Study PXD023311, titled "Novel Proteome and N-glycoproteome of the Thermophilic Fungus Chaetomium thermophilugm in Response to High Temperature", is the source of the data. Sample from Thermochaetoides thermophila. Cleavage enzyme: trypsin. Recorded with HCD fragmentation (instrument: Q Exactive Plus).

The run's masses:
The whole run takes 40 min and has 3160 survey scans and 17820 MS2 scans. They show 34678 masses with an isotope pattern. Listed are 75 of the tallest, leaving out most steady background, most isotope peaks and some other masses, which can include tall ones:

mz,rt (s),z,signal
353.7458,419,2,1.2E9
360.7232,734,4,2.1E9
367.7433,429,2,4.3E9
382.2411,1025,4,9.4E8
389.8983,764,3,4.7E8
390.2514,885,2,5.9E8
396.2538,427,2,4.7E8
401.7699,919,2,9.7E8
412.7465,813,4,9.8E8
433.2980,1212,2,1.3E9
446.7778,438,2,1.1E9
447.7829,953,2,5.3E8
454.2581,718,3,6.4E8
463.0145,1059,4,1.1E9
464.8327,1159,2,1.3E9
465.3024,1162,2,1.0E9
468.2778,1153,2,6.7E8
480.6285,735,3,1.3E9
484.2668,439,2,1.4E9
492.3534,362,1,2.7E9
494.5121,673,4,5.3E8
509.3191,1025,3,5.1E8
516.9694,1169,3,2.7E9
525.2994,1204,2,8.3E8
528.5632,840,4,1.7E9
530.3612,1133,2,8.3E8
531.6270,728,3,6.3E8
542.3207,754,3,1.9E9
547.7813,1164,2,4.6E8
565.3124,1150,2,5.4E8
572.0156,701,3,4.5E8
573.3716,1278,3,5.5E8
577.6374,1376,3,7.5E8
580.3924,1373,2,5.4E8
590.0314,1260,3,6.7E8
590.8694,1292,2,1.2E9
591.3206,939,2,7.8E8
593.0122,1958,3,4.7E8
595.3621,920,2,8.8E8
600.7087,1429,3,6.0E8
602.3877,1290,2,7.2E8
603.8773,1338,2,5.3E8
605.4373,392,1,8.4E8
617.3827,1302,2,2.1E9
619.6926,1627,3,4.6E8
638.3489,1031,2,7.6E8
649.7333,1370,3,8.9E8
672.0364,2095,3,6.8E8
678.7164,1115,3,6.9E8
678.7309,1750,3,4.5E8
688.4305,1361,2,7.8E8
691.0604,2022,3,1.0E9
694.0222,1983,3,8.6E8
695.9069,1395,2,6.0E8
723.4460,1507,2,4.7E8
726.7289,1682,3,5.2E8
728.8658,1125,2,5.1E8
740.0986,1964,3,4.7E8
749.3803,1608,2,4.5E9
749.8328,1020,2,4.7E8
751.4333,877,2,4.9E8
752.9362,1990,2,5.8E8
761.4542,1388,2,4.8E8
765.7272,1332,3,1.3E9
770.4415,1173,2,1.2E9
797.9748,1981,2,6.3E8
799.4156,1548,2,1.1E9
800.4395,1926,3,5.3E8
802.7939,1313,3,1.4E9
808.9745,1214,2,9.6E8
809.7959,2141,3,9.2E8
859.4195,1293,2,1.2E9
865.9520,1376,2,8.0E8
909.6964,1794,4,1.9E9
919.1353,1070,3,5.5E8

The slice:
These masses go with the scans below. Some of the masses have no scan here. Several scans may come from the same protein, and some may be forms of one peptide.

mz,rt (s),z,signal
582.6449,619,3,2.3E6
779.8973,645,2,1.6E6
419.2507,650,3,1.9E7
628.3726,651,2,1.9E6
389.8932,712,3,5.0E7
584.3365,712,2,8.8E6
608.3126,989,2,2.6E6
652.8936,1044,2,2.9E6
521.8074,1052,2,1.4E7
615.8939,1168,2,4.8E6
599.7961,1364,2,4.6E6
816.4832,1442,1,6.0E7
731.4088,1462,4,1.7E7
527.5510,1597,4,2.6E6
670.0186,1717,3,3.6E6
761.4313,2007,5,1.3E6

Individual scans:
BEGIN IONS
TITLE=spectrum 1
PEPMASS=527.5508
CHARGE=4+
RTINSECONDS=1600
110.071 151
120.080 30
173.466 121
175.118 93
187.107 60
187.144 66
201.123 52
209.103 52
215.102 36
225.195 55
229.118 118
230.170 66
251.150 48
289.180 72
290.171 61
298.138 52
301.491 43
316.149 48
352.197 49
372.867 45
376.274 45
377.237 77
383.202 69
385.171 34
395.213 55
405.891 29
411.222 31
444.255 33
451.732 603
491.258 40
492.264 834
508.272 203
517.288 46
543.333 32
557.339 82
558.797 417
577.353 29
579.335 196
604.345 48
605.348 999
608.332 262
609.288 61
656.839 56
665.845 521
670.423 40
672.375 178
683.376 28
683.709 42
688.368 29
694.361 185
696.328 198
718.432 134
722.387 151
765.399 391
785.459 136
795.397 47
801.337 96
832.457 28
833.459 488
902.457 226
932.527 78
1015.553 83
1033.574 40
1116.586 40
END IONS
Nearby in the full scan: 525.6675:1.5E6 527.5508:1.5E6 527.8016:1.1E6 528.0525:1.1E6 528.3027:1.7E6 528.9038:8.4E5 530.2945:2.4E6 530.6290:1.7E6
Peak identities: none made
First choice: no confident match

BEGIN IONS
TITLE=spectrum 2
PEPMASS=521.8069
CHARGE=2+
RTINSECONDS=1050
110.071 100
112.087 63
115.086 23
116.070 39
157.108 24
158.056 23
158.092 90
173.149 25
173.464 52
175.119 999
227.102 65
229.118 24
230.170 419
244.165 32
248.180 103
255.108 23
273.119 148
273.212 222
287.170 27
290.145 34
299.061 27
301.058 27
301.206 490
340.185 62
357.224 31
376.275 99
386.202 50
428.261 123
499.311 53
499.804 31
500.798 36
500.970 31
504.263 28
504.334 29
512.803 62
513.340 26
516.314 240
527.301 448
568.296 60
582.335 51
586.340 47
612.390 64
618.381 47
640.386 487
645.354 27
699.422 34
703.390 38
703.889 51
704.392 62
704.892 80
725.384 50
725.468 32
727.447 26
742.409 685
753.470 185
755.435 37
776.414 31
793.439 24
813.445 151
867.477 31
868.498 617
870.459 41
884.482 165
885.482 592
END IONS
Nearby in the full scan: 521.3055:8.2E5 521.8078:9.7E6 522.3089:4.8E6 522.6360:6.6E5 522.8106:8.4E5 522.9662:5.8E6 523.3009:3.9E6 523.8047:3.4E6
Peak identities: {"175.119": "y1 +R", "290.145": "y2 +D", "516.314": "y4 +LL", "645.354": "y5 +E", "742.409": "y6 +P", "301.206": "b1 +(tmt)-A", "527.301": "b3 +PE", "640.386": "b4 +L", "753.470": "b5 +L", "868.498": "b6 +D", "157.108": "y1-18", "158.092": "y1-17", "273.119": "y2-17", "386.202": "y3-17", "725.384": "y6-17", "273.212": "a1", "499.311": "a3", "612.390": "a4", "512.803": "p-18^2+", "227.102": "internal PE", "229.118": "internal LD", "340.185": "internal PEL", "568.296": "internal PELLD", "112.087": "immonium R-17", "230.170": "tag ion"}
First choice: (tmt)-APELLDR 0.99
From: Probable methionine--tRNA ligase, mitochondrial (CTHT_0061510, G0SFC0, Chaetomium thermophilum)

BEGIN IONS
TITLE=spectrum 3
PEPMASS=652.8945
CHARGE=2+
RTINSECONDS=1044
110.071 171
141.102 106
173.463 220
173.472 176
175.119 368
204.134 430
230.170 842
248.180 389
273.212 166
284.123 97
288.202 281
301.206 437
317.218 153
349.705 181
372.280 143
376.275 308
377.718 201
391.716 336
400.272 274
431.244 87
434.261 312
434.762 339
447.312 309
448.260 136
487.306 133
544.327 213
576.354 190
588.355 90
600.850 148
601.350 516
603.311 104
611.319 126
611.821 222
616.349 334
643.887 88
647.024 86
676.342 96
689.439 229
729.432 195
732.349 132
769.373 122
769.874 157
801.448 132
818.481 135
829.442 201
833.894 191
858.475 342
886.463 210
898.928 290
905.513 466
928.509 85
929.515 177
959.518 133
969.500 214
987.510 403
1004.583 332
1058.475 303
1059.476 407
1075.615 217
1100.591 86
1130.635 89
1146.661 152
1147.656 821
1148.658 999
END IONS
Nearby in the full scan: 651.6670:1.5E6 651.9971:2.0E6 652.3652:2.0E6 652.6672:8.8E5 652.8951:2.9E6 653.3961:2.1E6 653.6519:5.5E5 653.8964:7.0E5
Peak identities: {"376.275": "y1 +K(tmt)", "447.312": "y2 +A", "576.354": "y3 +E", "689.439": "y4 +L", "818.481": "y5 +E", "905.513": "y6 +S", "1004.583": "y7 +V", "301.206": "b1 +(tmt)-A", "400.272": "b2 +V", "487.306": "b3 +S", "616.349": "b4 +E", "729.432": "b5 +L", "858.475": "b6 +E", "929.515": "b7 +A", "801.448": "y5-17", "273.212": "a1", "372.280": "a2", "588.355": "a4", "643.887": "p-18^2+", "230.170": "tag ion"}
First choice: (tmt)-AVSELEAK(tmt) 0.99
From: DNA topoisomerase I (CTHT_0057730, G0SCM2, Chaetomium thermophilum)

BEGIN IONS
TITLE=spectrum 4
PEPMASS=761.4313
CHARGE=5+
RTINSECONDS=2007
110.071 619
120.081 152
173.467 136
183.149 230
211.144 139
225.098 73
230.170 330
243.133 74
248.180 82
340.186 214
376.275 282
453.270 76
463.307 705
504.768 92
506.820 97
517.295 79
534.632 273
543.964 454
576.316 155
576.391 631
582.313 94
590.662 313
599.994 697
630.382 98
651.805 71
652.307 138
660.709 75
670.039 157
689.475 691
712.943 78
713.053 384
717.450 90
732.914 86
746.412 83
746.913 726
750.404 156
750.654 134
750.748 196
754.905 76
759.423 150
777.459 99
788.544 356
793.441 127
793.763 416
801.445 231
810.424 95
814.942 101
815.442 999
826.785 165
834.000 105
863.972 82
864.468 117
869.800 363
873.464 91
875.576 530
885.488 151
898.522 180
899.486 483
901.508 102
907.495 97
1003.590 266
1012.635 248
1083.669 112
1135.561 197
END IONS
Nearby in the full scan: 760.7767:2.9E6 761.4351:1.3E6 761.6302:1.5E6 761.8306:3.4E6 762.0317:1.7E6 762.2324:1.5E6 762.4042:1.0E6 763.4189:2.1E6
Peak identities: {"376.275": "y1 +K(tmt)", "463.307": "y2 +S", "576.391": "y3 +I", "689.475": "y4 +L", "788.544": "y5 +V", "875.576": "y6 +S", "1012.635": "y7 +H", "506.820": "y7^2+", "1083.669": "y8 +A", "712.943": "y11^2+ +VEL", "777.459": "y12^2+ +E", "834.000": "y13^2+ +I", "898.522": "y14^2+ +E", "1003.590": "y16^2+ +PI", "517.295": "b2 +(tmt)-WT", "630.382": "b3 +L", "759.423": "b4 +E", "873.464": "b5 +N", "1135.561": "b7 +FD", "746.913": "b8^2+ +K(tmt)", "815.442": "b9^2+ +H", "543.964": "b9^3+", "863.972": "b10^2+ +P", "576.316": "b10^3+", "899.486": "b11^2+ +A", "599.994": "b11^3+", "670.039": "b13^3+ +PI", "713.053": "b14^3+ +E", "750.748": "b15^3+ +I", "793.763": "b16^3+ +E", "826.785": "b17^3+ +V", "869.800": "b18^3+ +E", "907.495": "b19^3+ +L", "183.149": "internal PI-28", "211.144": "internal PI", "225.098": "internal HS", "243.133": "internal LE", "340.186": "internal PIE", "453.270": "internal PIEI", "582.313": "internal PIEIE", "110.071": "immonium H", "120.081": "immonium F", "230.170": "tag ion", "864.468": "b10^2+ isotope"}
First choice: (tmt)-WTLENFDK(tmt)HPAPIEIEVELAHSVLISK(tmt) 0.99
From: Adenylyl cyclase-associated protein (CTHT_0034130, G0S645, Chaetomium thermophilum)

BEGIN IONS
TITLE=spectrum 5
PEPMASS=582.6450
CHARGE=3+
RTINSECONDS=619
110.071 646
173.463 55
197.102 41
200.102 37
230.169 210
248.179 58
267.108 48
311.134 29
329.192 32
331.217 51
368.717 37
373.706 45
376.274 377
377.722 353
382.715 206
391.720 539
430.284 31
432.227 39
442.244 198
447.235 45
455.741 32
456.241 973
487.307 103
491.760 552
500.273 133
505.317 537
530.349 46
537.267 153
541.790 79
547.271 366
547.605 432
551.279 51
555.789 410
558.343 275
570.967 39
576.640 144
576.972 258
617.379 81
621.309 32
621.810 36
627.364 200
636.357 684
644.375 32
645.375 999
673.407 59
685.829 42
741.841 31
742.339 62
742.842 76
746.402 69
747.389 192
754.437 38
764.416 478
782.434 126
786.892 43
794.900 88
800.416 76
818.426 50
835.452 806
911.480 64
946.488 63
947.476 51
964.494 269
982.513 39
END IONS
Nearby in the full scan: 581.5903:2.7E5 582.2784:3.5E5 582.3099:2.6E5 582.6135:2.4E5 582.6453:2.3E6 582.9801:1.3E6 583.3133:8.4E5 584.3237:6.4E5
Peak identities: {"376.274": "y1 +K(tmt)", "505.317": "y2 +E", "636.357": "y3 +M", "764.416": "y4 +Q", "382.715": "y4^2+", "835.452": "y5 +A", "964.494": "y6 +E", "551.279": "y7^2+ +H", "331.217": "b1 +(tmt)-T", "430.284": "b2 +V", "487.307": "b3 +G", "558.343": "b4 +A", "645.375": "b5 +S", "782.434": "b6 +H", "391.720": "b6^2+", "911.480": "b7 +E", "456.241": "b7^2+", "982.513": "b8 +A", "491.760": "b8^2+", "555.789": "b9^2+ +Q", "621.309": "b10^2+ +M", "685.829": "b11^2+ +E", "746.402": "y4-18", "747.389": "y4-17", "373.706": "y4-18^2+", "818.426": "y5-17", "946.488": "y6-18", "947.476": "y6-17", "627.364": "b5-18", "447.235": "b7-18^2+", "547.271": "b9-17^2+", "530.349": "a4", "617.379": "a5", "754.437": "a6", "576.640": "p-18^3+", "576.972": "p-17^3+", "200.102": "internal AQ", "267.108": "internal HE", "110.071": "immonium H", "230.169": "tag ion", "621.810": "b10^2+ isotope"}
First choice: (tmt)-TVGASHEAQMEK(tmt) 0.99
From: DNA topoisomerase I (CTHT_0057730, G0SCM2, Chaetomium thermophilum)

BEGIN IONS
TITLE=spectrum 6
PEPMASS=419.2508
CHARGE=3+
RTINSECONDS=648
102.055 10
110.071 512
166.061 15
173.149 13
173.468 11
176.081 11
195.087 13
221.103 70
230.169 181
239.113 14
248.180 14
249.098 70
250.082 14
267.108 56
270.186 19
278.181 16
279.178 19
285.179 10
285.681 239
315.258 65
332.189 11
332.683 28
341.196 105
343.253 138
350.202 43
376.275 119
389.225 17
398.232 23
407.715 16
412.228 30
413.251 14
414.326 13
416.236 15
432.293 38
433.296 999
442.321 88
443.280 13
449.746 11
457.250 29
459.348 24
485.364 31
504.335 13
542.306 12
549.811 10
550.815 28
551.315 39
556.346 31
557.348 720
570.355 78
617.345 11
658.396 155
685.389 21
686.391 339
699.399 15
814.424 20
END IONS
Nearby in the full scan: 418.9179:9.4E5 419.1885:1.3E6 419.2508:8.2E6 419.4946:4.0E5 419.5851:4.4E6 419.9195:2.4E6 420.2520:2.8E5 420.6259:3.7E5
Peak identities: {"376.275": "y1 +K(tmt)", "433.296": "y2 +G", "570.355": "y3 +H", "285.681": "y3^2+", "699.399": "y4 +E", "350.202": "y4^2+", "814.424": "y5 +D", "407.715": "y5^2+", "457.250": "y6^2+ +V", "343.253": "b1 +(tmt)-I", "442.321": "b2 +V", "557.348": "b3 +D", "686.391": "b4 +E", "412.228": "b5^2+ +H", "341.196": "y4-18^2+", "315.258": "a1", "414.326": "a2", "658.396": "a4", "413.251": "p-18^3+", "195.087": "internal HG", "239.113": "internal EH-28", "249.098": "internal EH-18", "267.108": "internal EH", "102.055": "immonium E", "110.071": "immonium H", "230.169": "tag ion"}
First choice: (tmt)-IVDEHGK(tmt) 0.99
From: Uncharacterized protein (CTHT_0054110, G0SBM5, Chaetomium thermophilum)

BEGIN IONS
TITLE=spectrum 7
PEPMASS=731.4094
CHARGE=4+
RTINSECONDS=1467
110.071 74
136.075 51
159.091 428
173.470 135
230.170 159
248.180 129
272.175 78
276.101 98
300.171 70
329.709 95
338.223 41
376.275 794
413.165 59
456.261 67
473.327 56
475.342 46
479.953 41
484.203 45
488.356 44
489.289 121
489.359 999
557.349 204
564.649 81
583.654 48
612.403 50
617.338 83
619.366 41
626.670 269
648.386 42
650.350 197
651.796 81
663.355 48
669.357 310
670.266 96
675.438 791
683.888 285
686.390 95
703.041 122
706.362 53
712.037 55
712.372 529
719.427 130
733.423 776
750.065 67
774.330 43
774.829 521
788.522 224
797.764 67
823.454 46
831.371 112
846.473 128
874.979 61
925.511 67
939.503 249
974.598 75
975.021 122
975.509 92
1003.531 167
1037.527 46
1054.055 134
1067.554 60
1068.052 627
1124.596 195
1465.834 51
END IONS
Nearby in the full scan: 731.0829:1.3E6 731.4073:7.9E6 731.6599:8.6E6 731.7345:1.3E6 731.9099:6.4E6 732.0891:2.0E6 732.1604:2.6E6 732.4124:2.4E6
Relative to scan 6, the neutral mass is about 1666.88 Da heavier. Recurring here: scan 6's b3, b4 and y1.
Peak identities: {"376.275": "y1 +K(tmt)", "489.359": "y2 +L", "675.438": "y3 +W", "338.223": "y3^2+", "788.522": "y4 +L", "557.349": "b3 +(tmt)-IVD", "686.390": "b4 +E", "823.454": "b5 +H", "619.366": "b7^2+ +GK(tmt)", "683.888": "b8^2+ +E", "456.261": "b8^3+", "1465.834": "b9 +V", "733.423": "b9^2+", "489.289": "b9^3+", "846.473": "b11^2+ +PE", "564.649": "b11^3+", "874.979": "b12^2+ +G", "583.654": "b12^3+", "939.503": "b13^2+ +E", "626.670": "b13^3+", "975.021": "b14^2+ +A", "650.350": "b14^3+", "1003.531": "b15^2+ +G", "669.357": "b15^3+", "1068.052": "b16^2+ +E", "712.372": "b16^3+", "1124.596": "b17^2+ +L", "750.065": "b17^3+", "329.709": "y3-17^2+", "272.175": "internal LW-28", "300.171": "internal LW", "413.165": "internal PEGE", "484.203": "internal PEGEA", "110.071": "immonium H", "159.091": "immonium W", "230.170": "tag ion"}
First choice: (tmt)-IVDEHGK(tmt)EVPEGEAGELWLK(tmt) 0.99
From: Uncharacterized protein (CTHT_0054110, G0SBM5, Chaetomium thermophilum)

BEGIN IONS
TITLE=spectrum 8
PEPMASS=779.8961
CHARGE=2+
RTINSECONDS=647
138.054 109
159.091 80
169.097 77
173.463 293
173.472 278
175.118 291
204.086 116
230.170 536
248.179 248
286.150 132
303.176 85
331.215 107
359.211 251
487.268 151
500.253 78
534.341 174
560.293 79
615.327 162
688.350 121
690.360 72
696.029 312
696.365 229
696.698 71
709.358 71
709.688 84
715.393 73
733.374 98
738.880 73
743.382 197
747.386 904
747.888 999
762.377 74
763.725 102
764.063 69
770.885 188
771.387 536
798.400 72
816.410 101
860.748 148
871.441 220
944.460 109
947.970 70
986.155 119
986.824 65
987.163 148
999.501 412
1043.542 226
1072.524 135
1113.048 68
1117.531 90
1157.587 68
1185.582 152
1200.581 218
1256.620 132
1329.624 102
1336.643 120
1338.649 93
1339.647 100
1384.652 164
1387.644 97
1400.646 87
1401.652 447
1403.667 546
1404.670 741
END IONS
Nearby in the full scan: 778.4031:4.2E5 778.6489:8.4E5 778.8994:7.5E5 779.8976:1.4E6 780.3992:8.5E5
Peak identities: {"175.118": "y1 +R", "303.176": "y2 +Q", "560.293": "y4 +WA", "688.350": "y5 +Q", "816.410": "y6 +Q", "944.460": "y7 +Q", "1072.524": "y8 +Q", "1200.581": "y9 +Q", "359.211": "b1 +(tmt)-E", "487.268": "b2 +Q", "615.327": "b3 +Q", "743.382": "b4 +Q", "871.441": "b5 +Q", "999.501": "b6 +Q", "1185.582": "b7 +W", "1256.620": "b8 +A", "286.150": "y2-17", "331.215": "a1", "715.393": "a4", "1157.587": "a7", "770.885": "p-18^2+", "771.387": "p-17^2+", "159.091": "immonium W", "230.170": "tag ion"}
First choice: (tmt)-EQQQQQWAQR 0.99
From: Cation-transporting ATPase-like protein (CTHT_0032200, G0S4Z4, Chaetomium thermophilum)

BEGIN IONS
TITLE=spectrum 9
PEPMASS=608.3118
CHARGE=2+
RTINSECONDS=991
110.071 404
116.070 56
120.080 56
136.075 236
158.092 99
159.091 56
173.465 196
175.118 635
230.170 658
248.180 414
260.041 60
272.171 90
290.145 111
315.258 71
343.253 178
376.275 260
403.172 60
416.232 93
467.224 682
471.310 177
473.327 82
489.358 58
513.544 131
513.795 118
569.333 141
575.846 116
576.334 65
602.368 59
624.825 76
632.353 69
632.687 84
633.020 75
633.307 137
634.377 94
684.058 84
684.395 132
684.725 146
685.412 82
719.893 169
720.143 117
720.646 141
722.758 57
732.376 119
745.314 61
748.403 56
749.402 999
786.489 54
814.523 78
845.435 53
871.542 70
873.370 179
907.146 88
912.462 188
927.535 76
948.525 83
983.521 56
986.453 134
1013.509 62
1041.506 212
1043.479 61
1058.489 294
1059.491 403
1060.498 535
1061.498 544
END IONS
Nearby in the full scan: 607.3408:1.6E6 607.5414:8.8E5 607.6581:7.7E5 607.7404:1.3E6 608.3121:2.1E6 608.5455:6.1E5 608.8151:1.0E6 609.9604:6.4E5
Peak identities: {"175.118": "y1 +R", "467.224": "y3 +YE", "745.314": "y5 +YD", "873.370": "y6 +Q", "343.253": "b1 +(tmt)-L", "471.310": "b2 +Q", "634.377": "b3 +Y", "749.402": "b4 +D", "912.462": "b5 +Y", "1041.506": "b6 +E", "158.092": "y1-17", "732.376": "b4-17", "315.258": "a1", "1013.509": "a6", "136.075": "immonium Y", "230.170": "tag ion"}
First choice: (tmt)-LQYDYER 0.99
From: Uncharacterized protein (CTHT_0019870, G0S368, Chaetomium thermophilum)

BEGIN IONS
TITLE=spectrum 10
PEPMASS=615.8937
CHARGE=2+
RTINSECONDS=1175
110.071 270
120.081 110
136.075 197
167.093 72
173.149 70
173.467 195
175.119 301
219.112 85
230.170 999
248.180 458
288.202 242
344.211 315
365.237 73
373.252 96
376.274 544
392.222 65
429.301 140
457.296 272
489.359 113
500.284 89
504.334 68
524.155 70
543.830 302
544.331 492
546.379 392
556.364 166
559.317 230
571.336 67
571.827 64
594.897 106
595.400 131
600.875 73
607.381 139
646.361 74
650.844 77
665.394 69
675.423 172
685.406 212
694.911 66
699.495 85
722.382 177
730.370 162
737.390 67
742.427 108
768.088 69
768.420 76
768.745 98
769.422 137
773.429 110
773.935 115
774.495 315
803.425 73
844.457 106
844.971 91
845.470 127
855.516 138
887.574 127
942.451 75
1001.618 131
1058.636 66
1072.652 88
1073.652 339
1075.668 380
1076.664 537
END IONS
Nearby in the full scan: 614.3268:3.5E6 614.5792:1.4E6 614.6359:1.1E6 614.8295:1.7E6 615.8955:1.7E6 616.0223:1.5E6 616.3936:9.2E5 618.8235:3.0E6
Peak identities: {"376.274": "y1 +K(tmt)", "489.359": "y2 +I", "546.379": "y3 +G", "675.423": "y4 +E", "774.495": "y5 +V", "887.574": "y6 +I", "344.211": "b1 +(tmt)-N", "457.296": "b2 +I", "556.364": "b3 +V", "685.406": "b4 +E", "742.427": "b5 +G", "855.516": "b6 +I", "429.301": "a2", "607.381": "p-17^2+", "230.170": "tag ion"}
First choice: (tmt)-NIVEGIK(tmt) 0.99
From: Putative pyridoxal phosphate binding protein (CTHT_0039310, G0S3Y4, Chaetomium thermophilum)

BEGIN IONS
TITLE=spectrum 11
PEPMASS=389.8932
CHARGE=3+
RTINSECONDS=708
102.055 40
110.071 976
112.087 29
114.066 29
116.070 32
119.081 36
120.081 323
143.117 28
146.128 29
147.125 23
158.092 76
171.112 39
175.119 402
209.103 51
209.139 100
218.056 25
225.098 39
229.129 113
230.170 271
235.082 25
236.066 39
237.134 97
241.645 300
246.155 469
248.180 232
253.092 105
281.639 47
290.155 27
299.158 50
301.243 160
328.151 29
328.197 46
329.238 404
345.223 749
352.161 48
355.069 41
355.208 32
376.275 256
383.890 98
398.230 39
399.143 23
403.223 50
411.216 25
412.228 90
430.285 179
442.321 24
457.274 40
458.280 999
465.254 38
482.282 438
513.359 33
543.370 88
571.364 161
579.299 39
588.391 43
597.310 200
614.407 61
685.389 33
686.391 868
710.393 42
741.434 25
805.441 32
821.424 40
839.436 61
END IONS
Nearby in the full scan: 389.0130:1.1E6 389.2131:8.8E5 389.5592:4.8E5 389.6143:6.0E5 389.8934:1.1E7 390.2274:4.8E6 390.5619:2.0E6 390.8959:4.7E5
Peak identities: {"175.119": "y1 +R", "246.155": "y2 +A", "345.223": "y3 +V", "482.282": "y4 +H", "241.645": "y4^2+", "597.310": "y5 +D", "299.158": "y5^2+", "710.393": "y6 +I", "839.436": "y7 +E", "329.238": "b1 +(tmt)-V", "458.280": "b2 +E", "571.364": "b3 +I", "686.391": "b4 +D", "412.228": "b5^2+ +H", "158.092": "y1-17", "229.129": "y2-17", "328.197": "y3-17", "465.254": "y4-17", "579.299": "y5-18", "290.155": "y5-18^2+", "821.424": "y7-18", "411.216": "y7-18^2+", "805.441": "b5-18", "403.223": "b5-18^2+", "301.243": "a1", "430.285": "a2", "543.370": "a3", "383.890": "p-18^3+", "143.117": "internal VA-28", "171.112": "internal VA", "209.139": "internal HV-28", "225.098": "internal DH-28", "237.134": "internal HV", "253.092": "internal DH", "352.161": "internal DHV", "102.055": "immonium E", "110.071": "immonium H", "112.087": "immonium R-17", "230.170": "tag ion"}
First choice: (tmt)-VEIDHVAR 0.99
From: PCI domain-containing protein (CTHT_0005900, G0RY95, Chaetomium thermophilum)

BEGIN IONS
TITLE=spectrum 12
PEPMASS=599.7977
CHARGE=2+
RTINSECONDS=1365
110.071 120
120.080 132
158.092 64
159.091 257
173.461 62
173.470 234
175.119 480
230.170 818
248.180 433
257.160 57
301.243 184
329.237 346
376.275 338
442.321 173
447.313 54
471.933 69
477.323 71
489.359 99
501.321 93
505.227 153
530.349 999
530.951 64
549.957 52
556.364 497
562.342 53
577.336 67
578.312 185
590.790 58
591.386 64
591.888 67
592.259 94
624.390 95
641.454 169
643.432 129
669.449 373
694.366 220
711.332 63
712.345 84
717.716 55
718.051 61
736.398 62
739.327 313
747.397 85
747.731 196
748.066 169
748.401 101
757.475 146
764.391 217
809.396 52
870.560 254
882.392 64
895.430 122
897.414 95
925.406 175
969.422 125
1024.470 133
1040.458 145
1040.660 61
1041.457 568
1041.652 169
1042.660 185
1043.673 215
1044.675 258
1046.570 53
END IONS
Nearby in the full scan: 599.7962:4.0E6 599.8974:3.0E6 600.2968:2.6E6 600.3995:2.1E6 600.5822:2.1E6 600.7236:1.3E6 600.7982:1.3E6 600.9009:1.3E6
Peak identities: {"175.119": "y1 +R", "694.366": "y5", "809.396": "y6 +D", "505.227": "b2 +(tmt)-C(cam)D", "592.259": "b3 +S", "739.327": "b4 +F", "925.406": "b5 +W", "1024.470": "b6 +V", "158.092": "y1-17", "257.160": "y2-17", "711.332": "a4", "897.414": "a5", "590.790": "p-18^2+", "120.080": "immonium F", "159.091": "immonium W", "230.170": "tag ion"}
First choice: (tmt)-C(cam)DSFWVR 0.90
From: Acyltransferase 3 domain-containing protein (CTHT_0021810, G0S3M7, Chaetomium thermophilum)
Further peaks fit a co-eluting peptide: (tmt)-VLNIPGK(tmt), 2+, precursor 599.90. Ions: y1 376.275, b2 442.321, y3 530.349, b3 556.364, y4 643.432, b4 669.449, y5 757.475, y6 870.560

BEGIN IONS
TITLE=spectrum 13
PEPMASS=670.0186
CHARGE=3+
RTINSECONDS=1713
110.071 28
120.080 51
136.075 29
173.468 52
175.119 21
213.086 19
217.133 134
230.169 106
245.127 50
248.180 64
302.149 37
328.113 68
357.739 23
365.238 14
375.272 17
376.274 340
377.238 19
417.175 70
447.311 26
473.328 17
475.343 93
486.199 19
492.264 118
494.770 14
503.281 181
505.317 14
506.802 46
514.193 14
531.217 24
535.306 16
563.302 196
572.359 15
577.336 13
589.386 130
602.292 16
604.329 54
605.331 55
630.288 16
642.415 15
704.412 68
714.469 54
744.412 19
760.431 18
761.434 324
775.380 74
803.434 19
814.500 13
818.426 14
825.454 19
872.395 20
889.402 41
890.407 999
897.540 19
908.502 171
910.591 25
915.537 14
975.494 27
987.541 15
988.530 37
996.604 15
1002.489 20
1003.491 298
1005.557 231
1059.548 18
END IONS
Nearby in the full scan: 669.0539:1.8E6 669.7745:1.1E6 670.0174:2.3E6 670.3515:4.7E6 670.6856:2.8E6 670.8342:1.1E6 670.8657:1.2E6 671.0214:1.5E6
Peak identities: {"376.274": "y1 +K(tmt)", "475.343": "y2 +V", "589.386": "y3 +N", "704.412": "y4 +D", "761.434": "y5 +G", "908.502": "y6 +F", "1005.557": "y7 +P", "503.281": "y7^2+", "377.238": "b1 +(tmt)-F", "492.264": "b2 +D", "563.302": "b3 +A", "775.380": "b5 +PD", "890.407": "b6 +D", "1003.491": "b7 +I", "572.359": "y3-17", "744.412": "y5-17", "987.541": "y7-18", "988.530": "y7-17", "494.770": "y7-17^2+", "872.395": "b6-18", "535.306": "a3", "975.494": "a7", "213.086": "internal PD", "217.133": "internal PF-28", "245.127": "internal PF", "302.149": "internal PFG", "328.113": "internal PDD", "417.175": "internal PFGD", "531.217": "internal PFGDN", "630.288": "internal PFGDNV", "120.080": "immonium F", "230.169": "tag ion"}
First choice: (tmt)-FDAPDDIPFGDNVK(tmt) 0.99
From: Acyltransferase 3 domain-containing protein (CTHT_0021810, G0S3M7, Chaetomium thermophilum)

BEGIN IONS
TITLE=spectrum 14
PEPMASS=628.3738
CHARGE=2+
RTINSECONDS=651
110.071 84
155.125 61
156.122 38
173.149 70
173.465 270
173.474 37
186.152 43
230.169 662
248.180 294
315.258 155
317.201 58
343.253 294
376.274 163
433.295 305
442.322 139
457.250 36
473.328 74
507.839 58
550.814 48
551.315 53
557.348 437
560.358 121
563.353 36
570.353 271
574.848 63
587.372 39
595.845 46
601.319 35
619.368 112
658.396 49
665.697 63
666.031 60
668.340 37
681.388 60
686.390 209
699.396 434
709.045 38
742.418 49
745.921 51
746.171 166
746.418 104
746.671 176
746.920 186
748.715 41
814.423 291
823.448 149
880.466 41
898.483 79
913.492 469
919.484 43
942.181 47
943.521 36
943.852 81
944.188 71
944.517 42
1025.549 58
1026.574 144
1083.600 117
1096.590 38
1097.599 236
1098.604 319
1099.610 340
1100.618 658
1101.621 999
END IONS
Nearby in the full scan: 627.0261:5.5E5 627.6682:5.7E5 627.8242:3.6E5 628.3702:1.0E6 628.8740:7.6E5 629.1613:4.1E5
Same neutral mass as scan 6, at another charge and at about the same time. The peaks in common include that scan's b3, b4, y1, y2, y3, y4, y5 and y6^2+.
Peak identities: {"376.274": "y1 +K(tmt)", "433.295": "y2 +G", "570.353": "y3 +H", "699.396": "y4 +E", "814.423": "y5 +D", "913.492": "y6 +V", "457.250": "y6^2+", "343.253": "b1 +(tmt)-I", "442.322": "b2 +V", "557.348": "b3 +D", "686.390": "b4 +E", "823.448": "b5 +H", "880.466": "b6 +G", "681.388": "y4-18", "315.258": "a1", "658.396": "a4", "619.368": "p-18^2+", "110.071": "immonium H", "230.169": "tag ion"}
First choice: (tmt)-IVDEHGK(tmt) 0.99
From: Uncharacterized protein (CTHT_0054110, G0SBM5, Chaetomium thermophilum)

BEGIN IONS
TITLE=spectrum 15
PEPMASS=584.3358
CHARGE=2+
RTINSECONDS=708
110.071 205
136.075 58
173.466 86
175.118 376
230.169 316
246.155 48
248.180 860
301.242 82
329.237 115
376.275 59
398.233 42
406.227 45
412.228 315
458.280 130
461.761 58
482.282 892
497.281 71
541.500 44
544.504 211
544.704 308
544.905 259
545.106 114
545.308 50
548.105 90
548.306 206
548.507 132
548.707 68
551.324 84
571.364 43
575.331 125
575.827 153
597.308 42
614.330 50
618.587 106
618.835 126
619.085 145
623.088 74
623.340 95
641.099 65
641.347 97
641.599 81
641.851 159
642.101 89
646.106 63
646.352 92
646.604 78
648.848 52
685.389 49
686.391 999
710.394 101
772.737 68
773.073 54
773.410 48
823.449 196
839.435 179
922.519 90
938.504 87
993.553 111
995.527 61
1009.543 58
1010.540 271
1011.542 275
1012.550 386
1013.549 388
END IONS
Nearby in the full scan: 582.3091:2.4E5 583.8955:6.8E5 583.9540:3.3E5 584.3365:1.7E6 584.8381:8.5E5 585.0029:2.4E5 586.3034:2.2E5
Same neutral mass as scan 11, at another charge and at about the same time. The peaks in common include scan 11's b4, b5^2+, y1, y2, y4, y5, y6 and y7.
Peak identities: {"175.118": "y1 +R", "246.155": "y2 +A", "482.282": "y4 +HV", "597.308": "y5 +D", "710.394": "y6 +I", "839.435": "y7 +E", "329.237": "b1 +(tmt)-V", "458.280": "b2 +E", "571.364": "b3 +I", "686.391": "b4 +D", "823.449": "b5 +H", "412.228": "b5^2+", "922.519": "b6 +V", "461.761": "b6^2+", "993.553": "b7 +A", "497.281": "b7^2+", "301.242": "a1", "575.331": "p-18^2+", "575.827": "p-17^2+", "110.071": "immonium H", "230.169": "tag ion"}
First choice: (tmt)-VEIDHVAR 0.99
From: PCI domain-containing protein (CTHT_0005900, G0RY95, Chaetomium thermophilum)

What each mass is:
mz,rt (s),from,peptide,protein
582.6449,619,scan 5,(tmt)-TVGASHEAQMEK(tmt),DNA topoisomerase I (G0SCM2)
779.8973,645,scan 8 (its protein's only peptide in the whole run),(tmt)-EQQQQQWAQR,Cation-transporting ATPase-like protein (G0S4Z4) (rests on one peptide)
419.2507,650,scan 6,(tmt)-IVDEHGK(tmt),Uncharacterized protein (G0SBM5)
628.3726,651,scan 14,(tmt)-IVDEHGK(tmt),Uncharacterized protein (G0SBM5)
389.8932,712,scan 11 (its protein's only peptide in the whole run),(tmt)-VEIDHVAR,PCI domain-containing protein (G0RY95) (rests on one peptide)
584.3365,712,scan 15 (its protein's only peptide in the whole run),(tmt)-VEIDHVAR,PCI domain-containing protein (G0RY95) (rests on one peptide)
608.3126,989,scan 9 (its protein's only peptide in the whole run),(tmt)-LQYDYER,Uncharacterized protein (G0S368) (rests on one peptide)
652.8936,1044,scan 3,(tmt)-AVSELEAK(tmt),DNA topoisomerase I (G0SCM2)
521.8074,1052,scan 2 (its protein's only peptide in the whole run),(tmt)-APELLDR,"Probable methionine--tRNA ligase, mitochondrial (G0SFC0) (rests on one peptide)"
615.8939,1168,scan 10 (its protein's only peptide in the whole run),(tmt)-NIVEGIK(tmt),Putative pyridoxal phosphate binding protein (G0S3Y4) (rests on one peptide)
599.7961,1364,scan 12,(tmt)-C(cam)DSFWVR,Acyltransferase 3 domain-containing protein (G0S3M7)
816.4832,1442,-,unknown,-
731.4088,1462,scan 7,(tmt)-IVDEHGK(tmt)EVPEGEAGELWLK(tmt),Uncharacterized protein (G0SBM5)
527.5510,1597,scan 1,unknown,-
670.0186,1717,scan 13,(tmt)-FDAPDDIPFGDNVK(tmt),Acyltransferase 3 domain-containing protein (G0S3M7)
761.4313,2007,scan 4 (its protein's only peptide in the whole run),(tmt)-WTLENFDK(tmt)HPAPIEIEVELAHSVLISK(tmt),Adenylyl cyclase-associated protein (G0S645) (rests on one peptide)

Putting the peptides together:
- Scans 3 and 5: 2 peptides of DNA topoisomerase I (CTHT_0057730, G0SCM2, Chaetomium thermophilum). These scans cover residues 685-696 and 787-794 of its 896 residues.
- Scans 6, 7 and 14: 2 peptides of Uncharacterized protein (CTHT_0054110, G0SBM5, Chaetomium thermophilum). These scans cover residues 373-392 of its 555 residues.
- Scans 12 and 13: 2 peptides of Acyltransferase 3 domain-containing protein (CTHT_0021810, G0S3M7, Chaetomium thermophilum). These scans cover residues 135-155 of its 476 residues.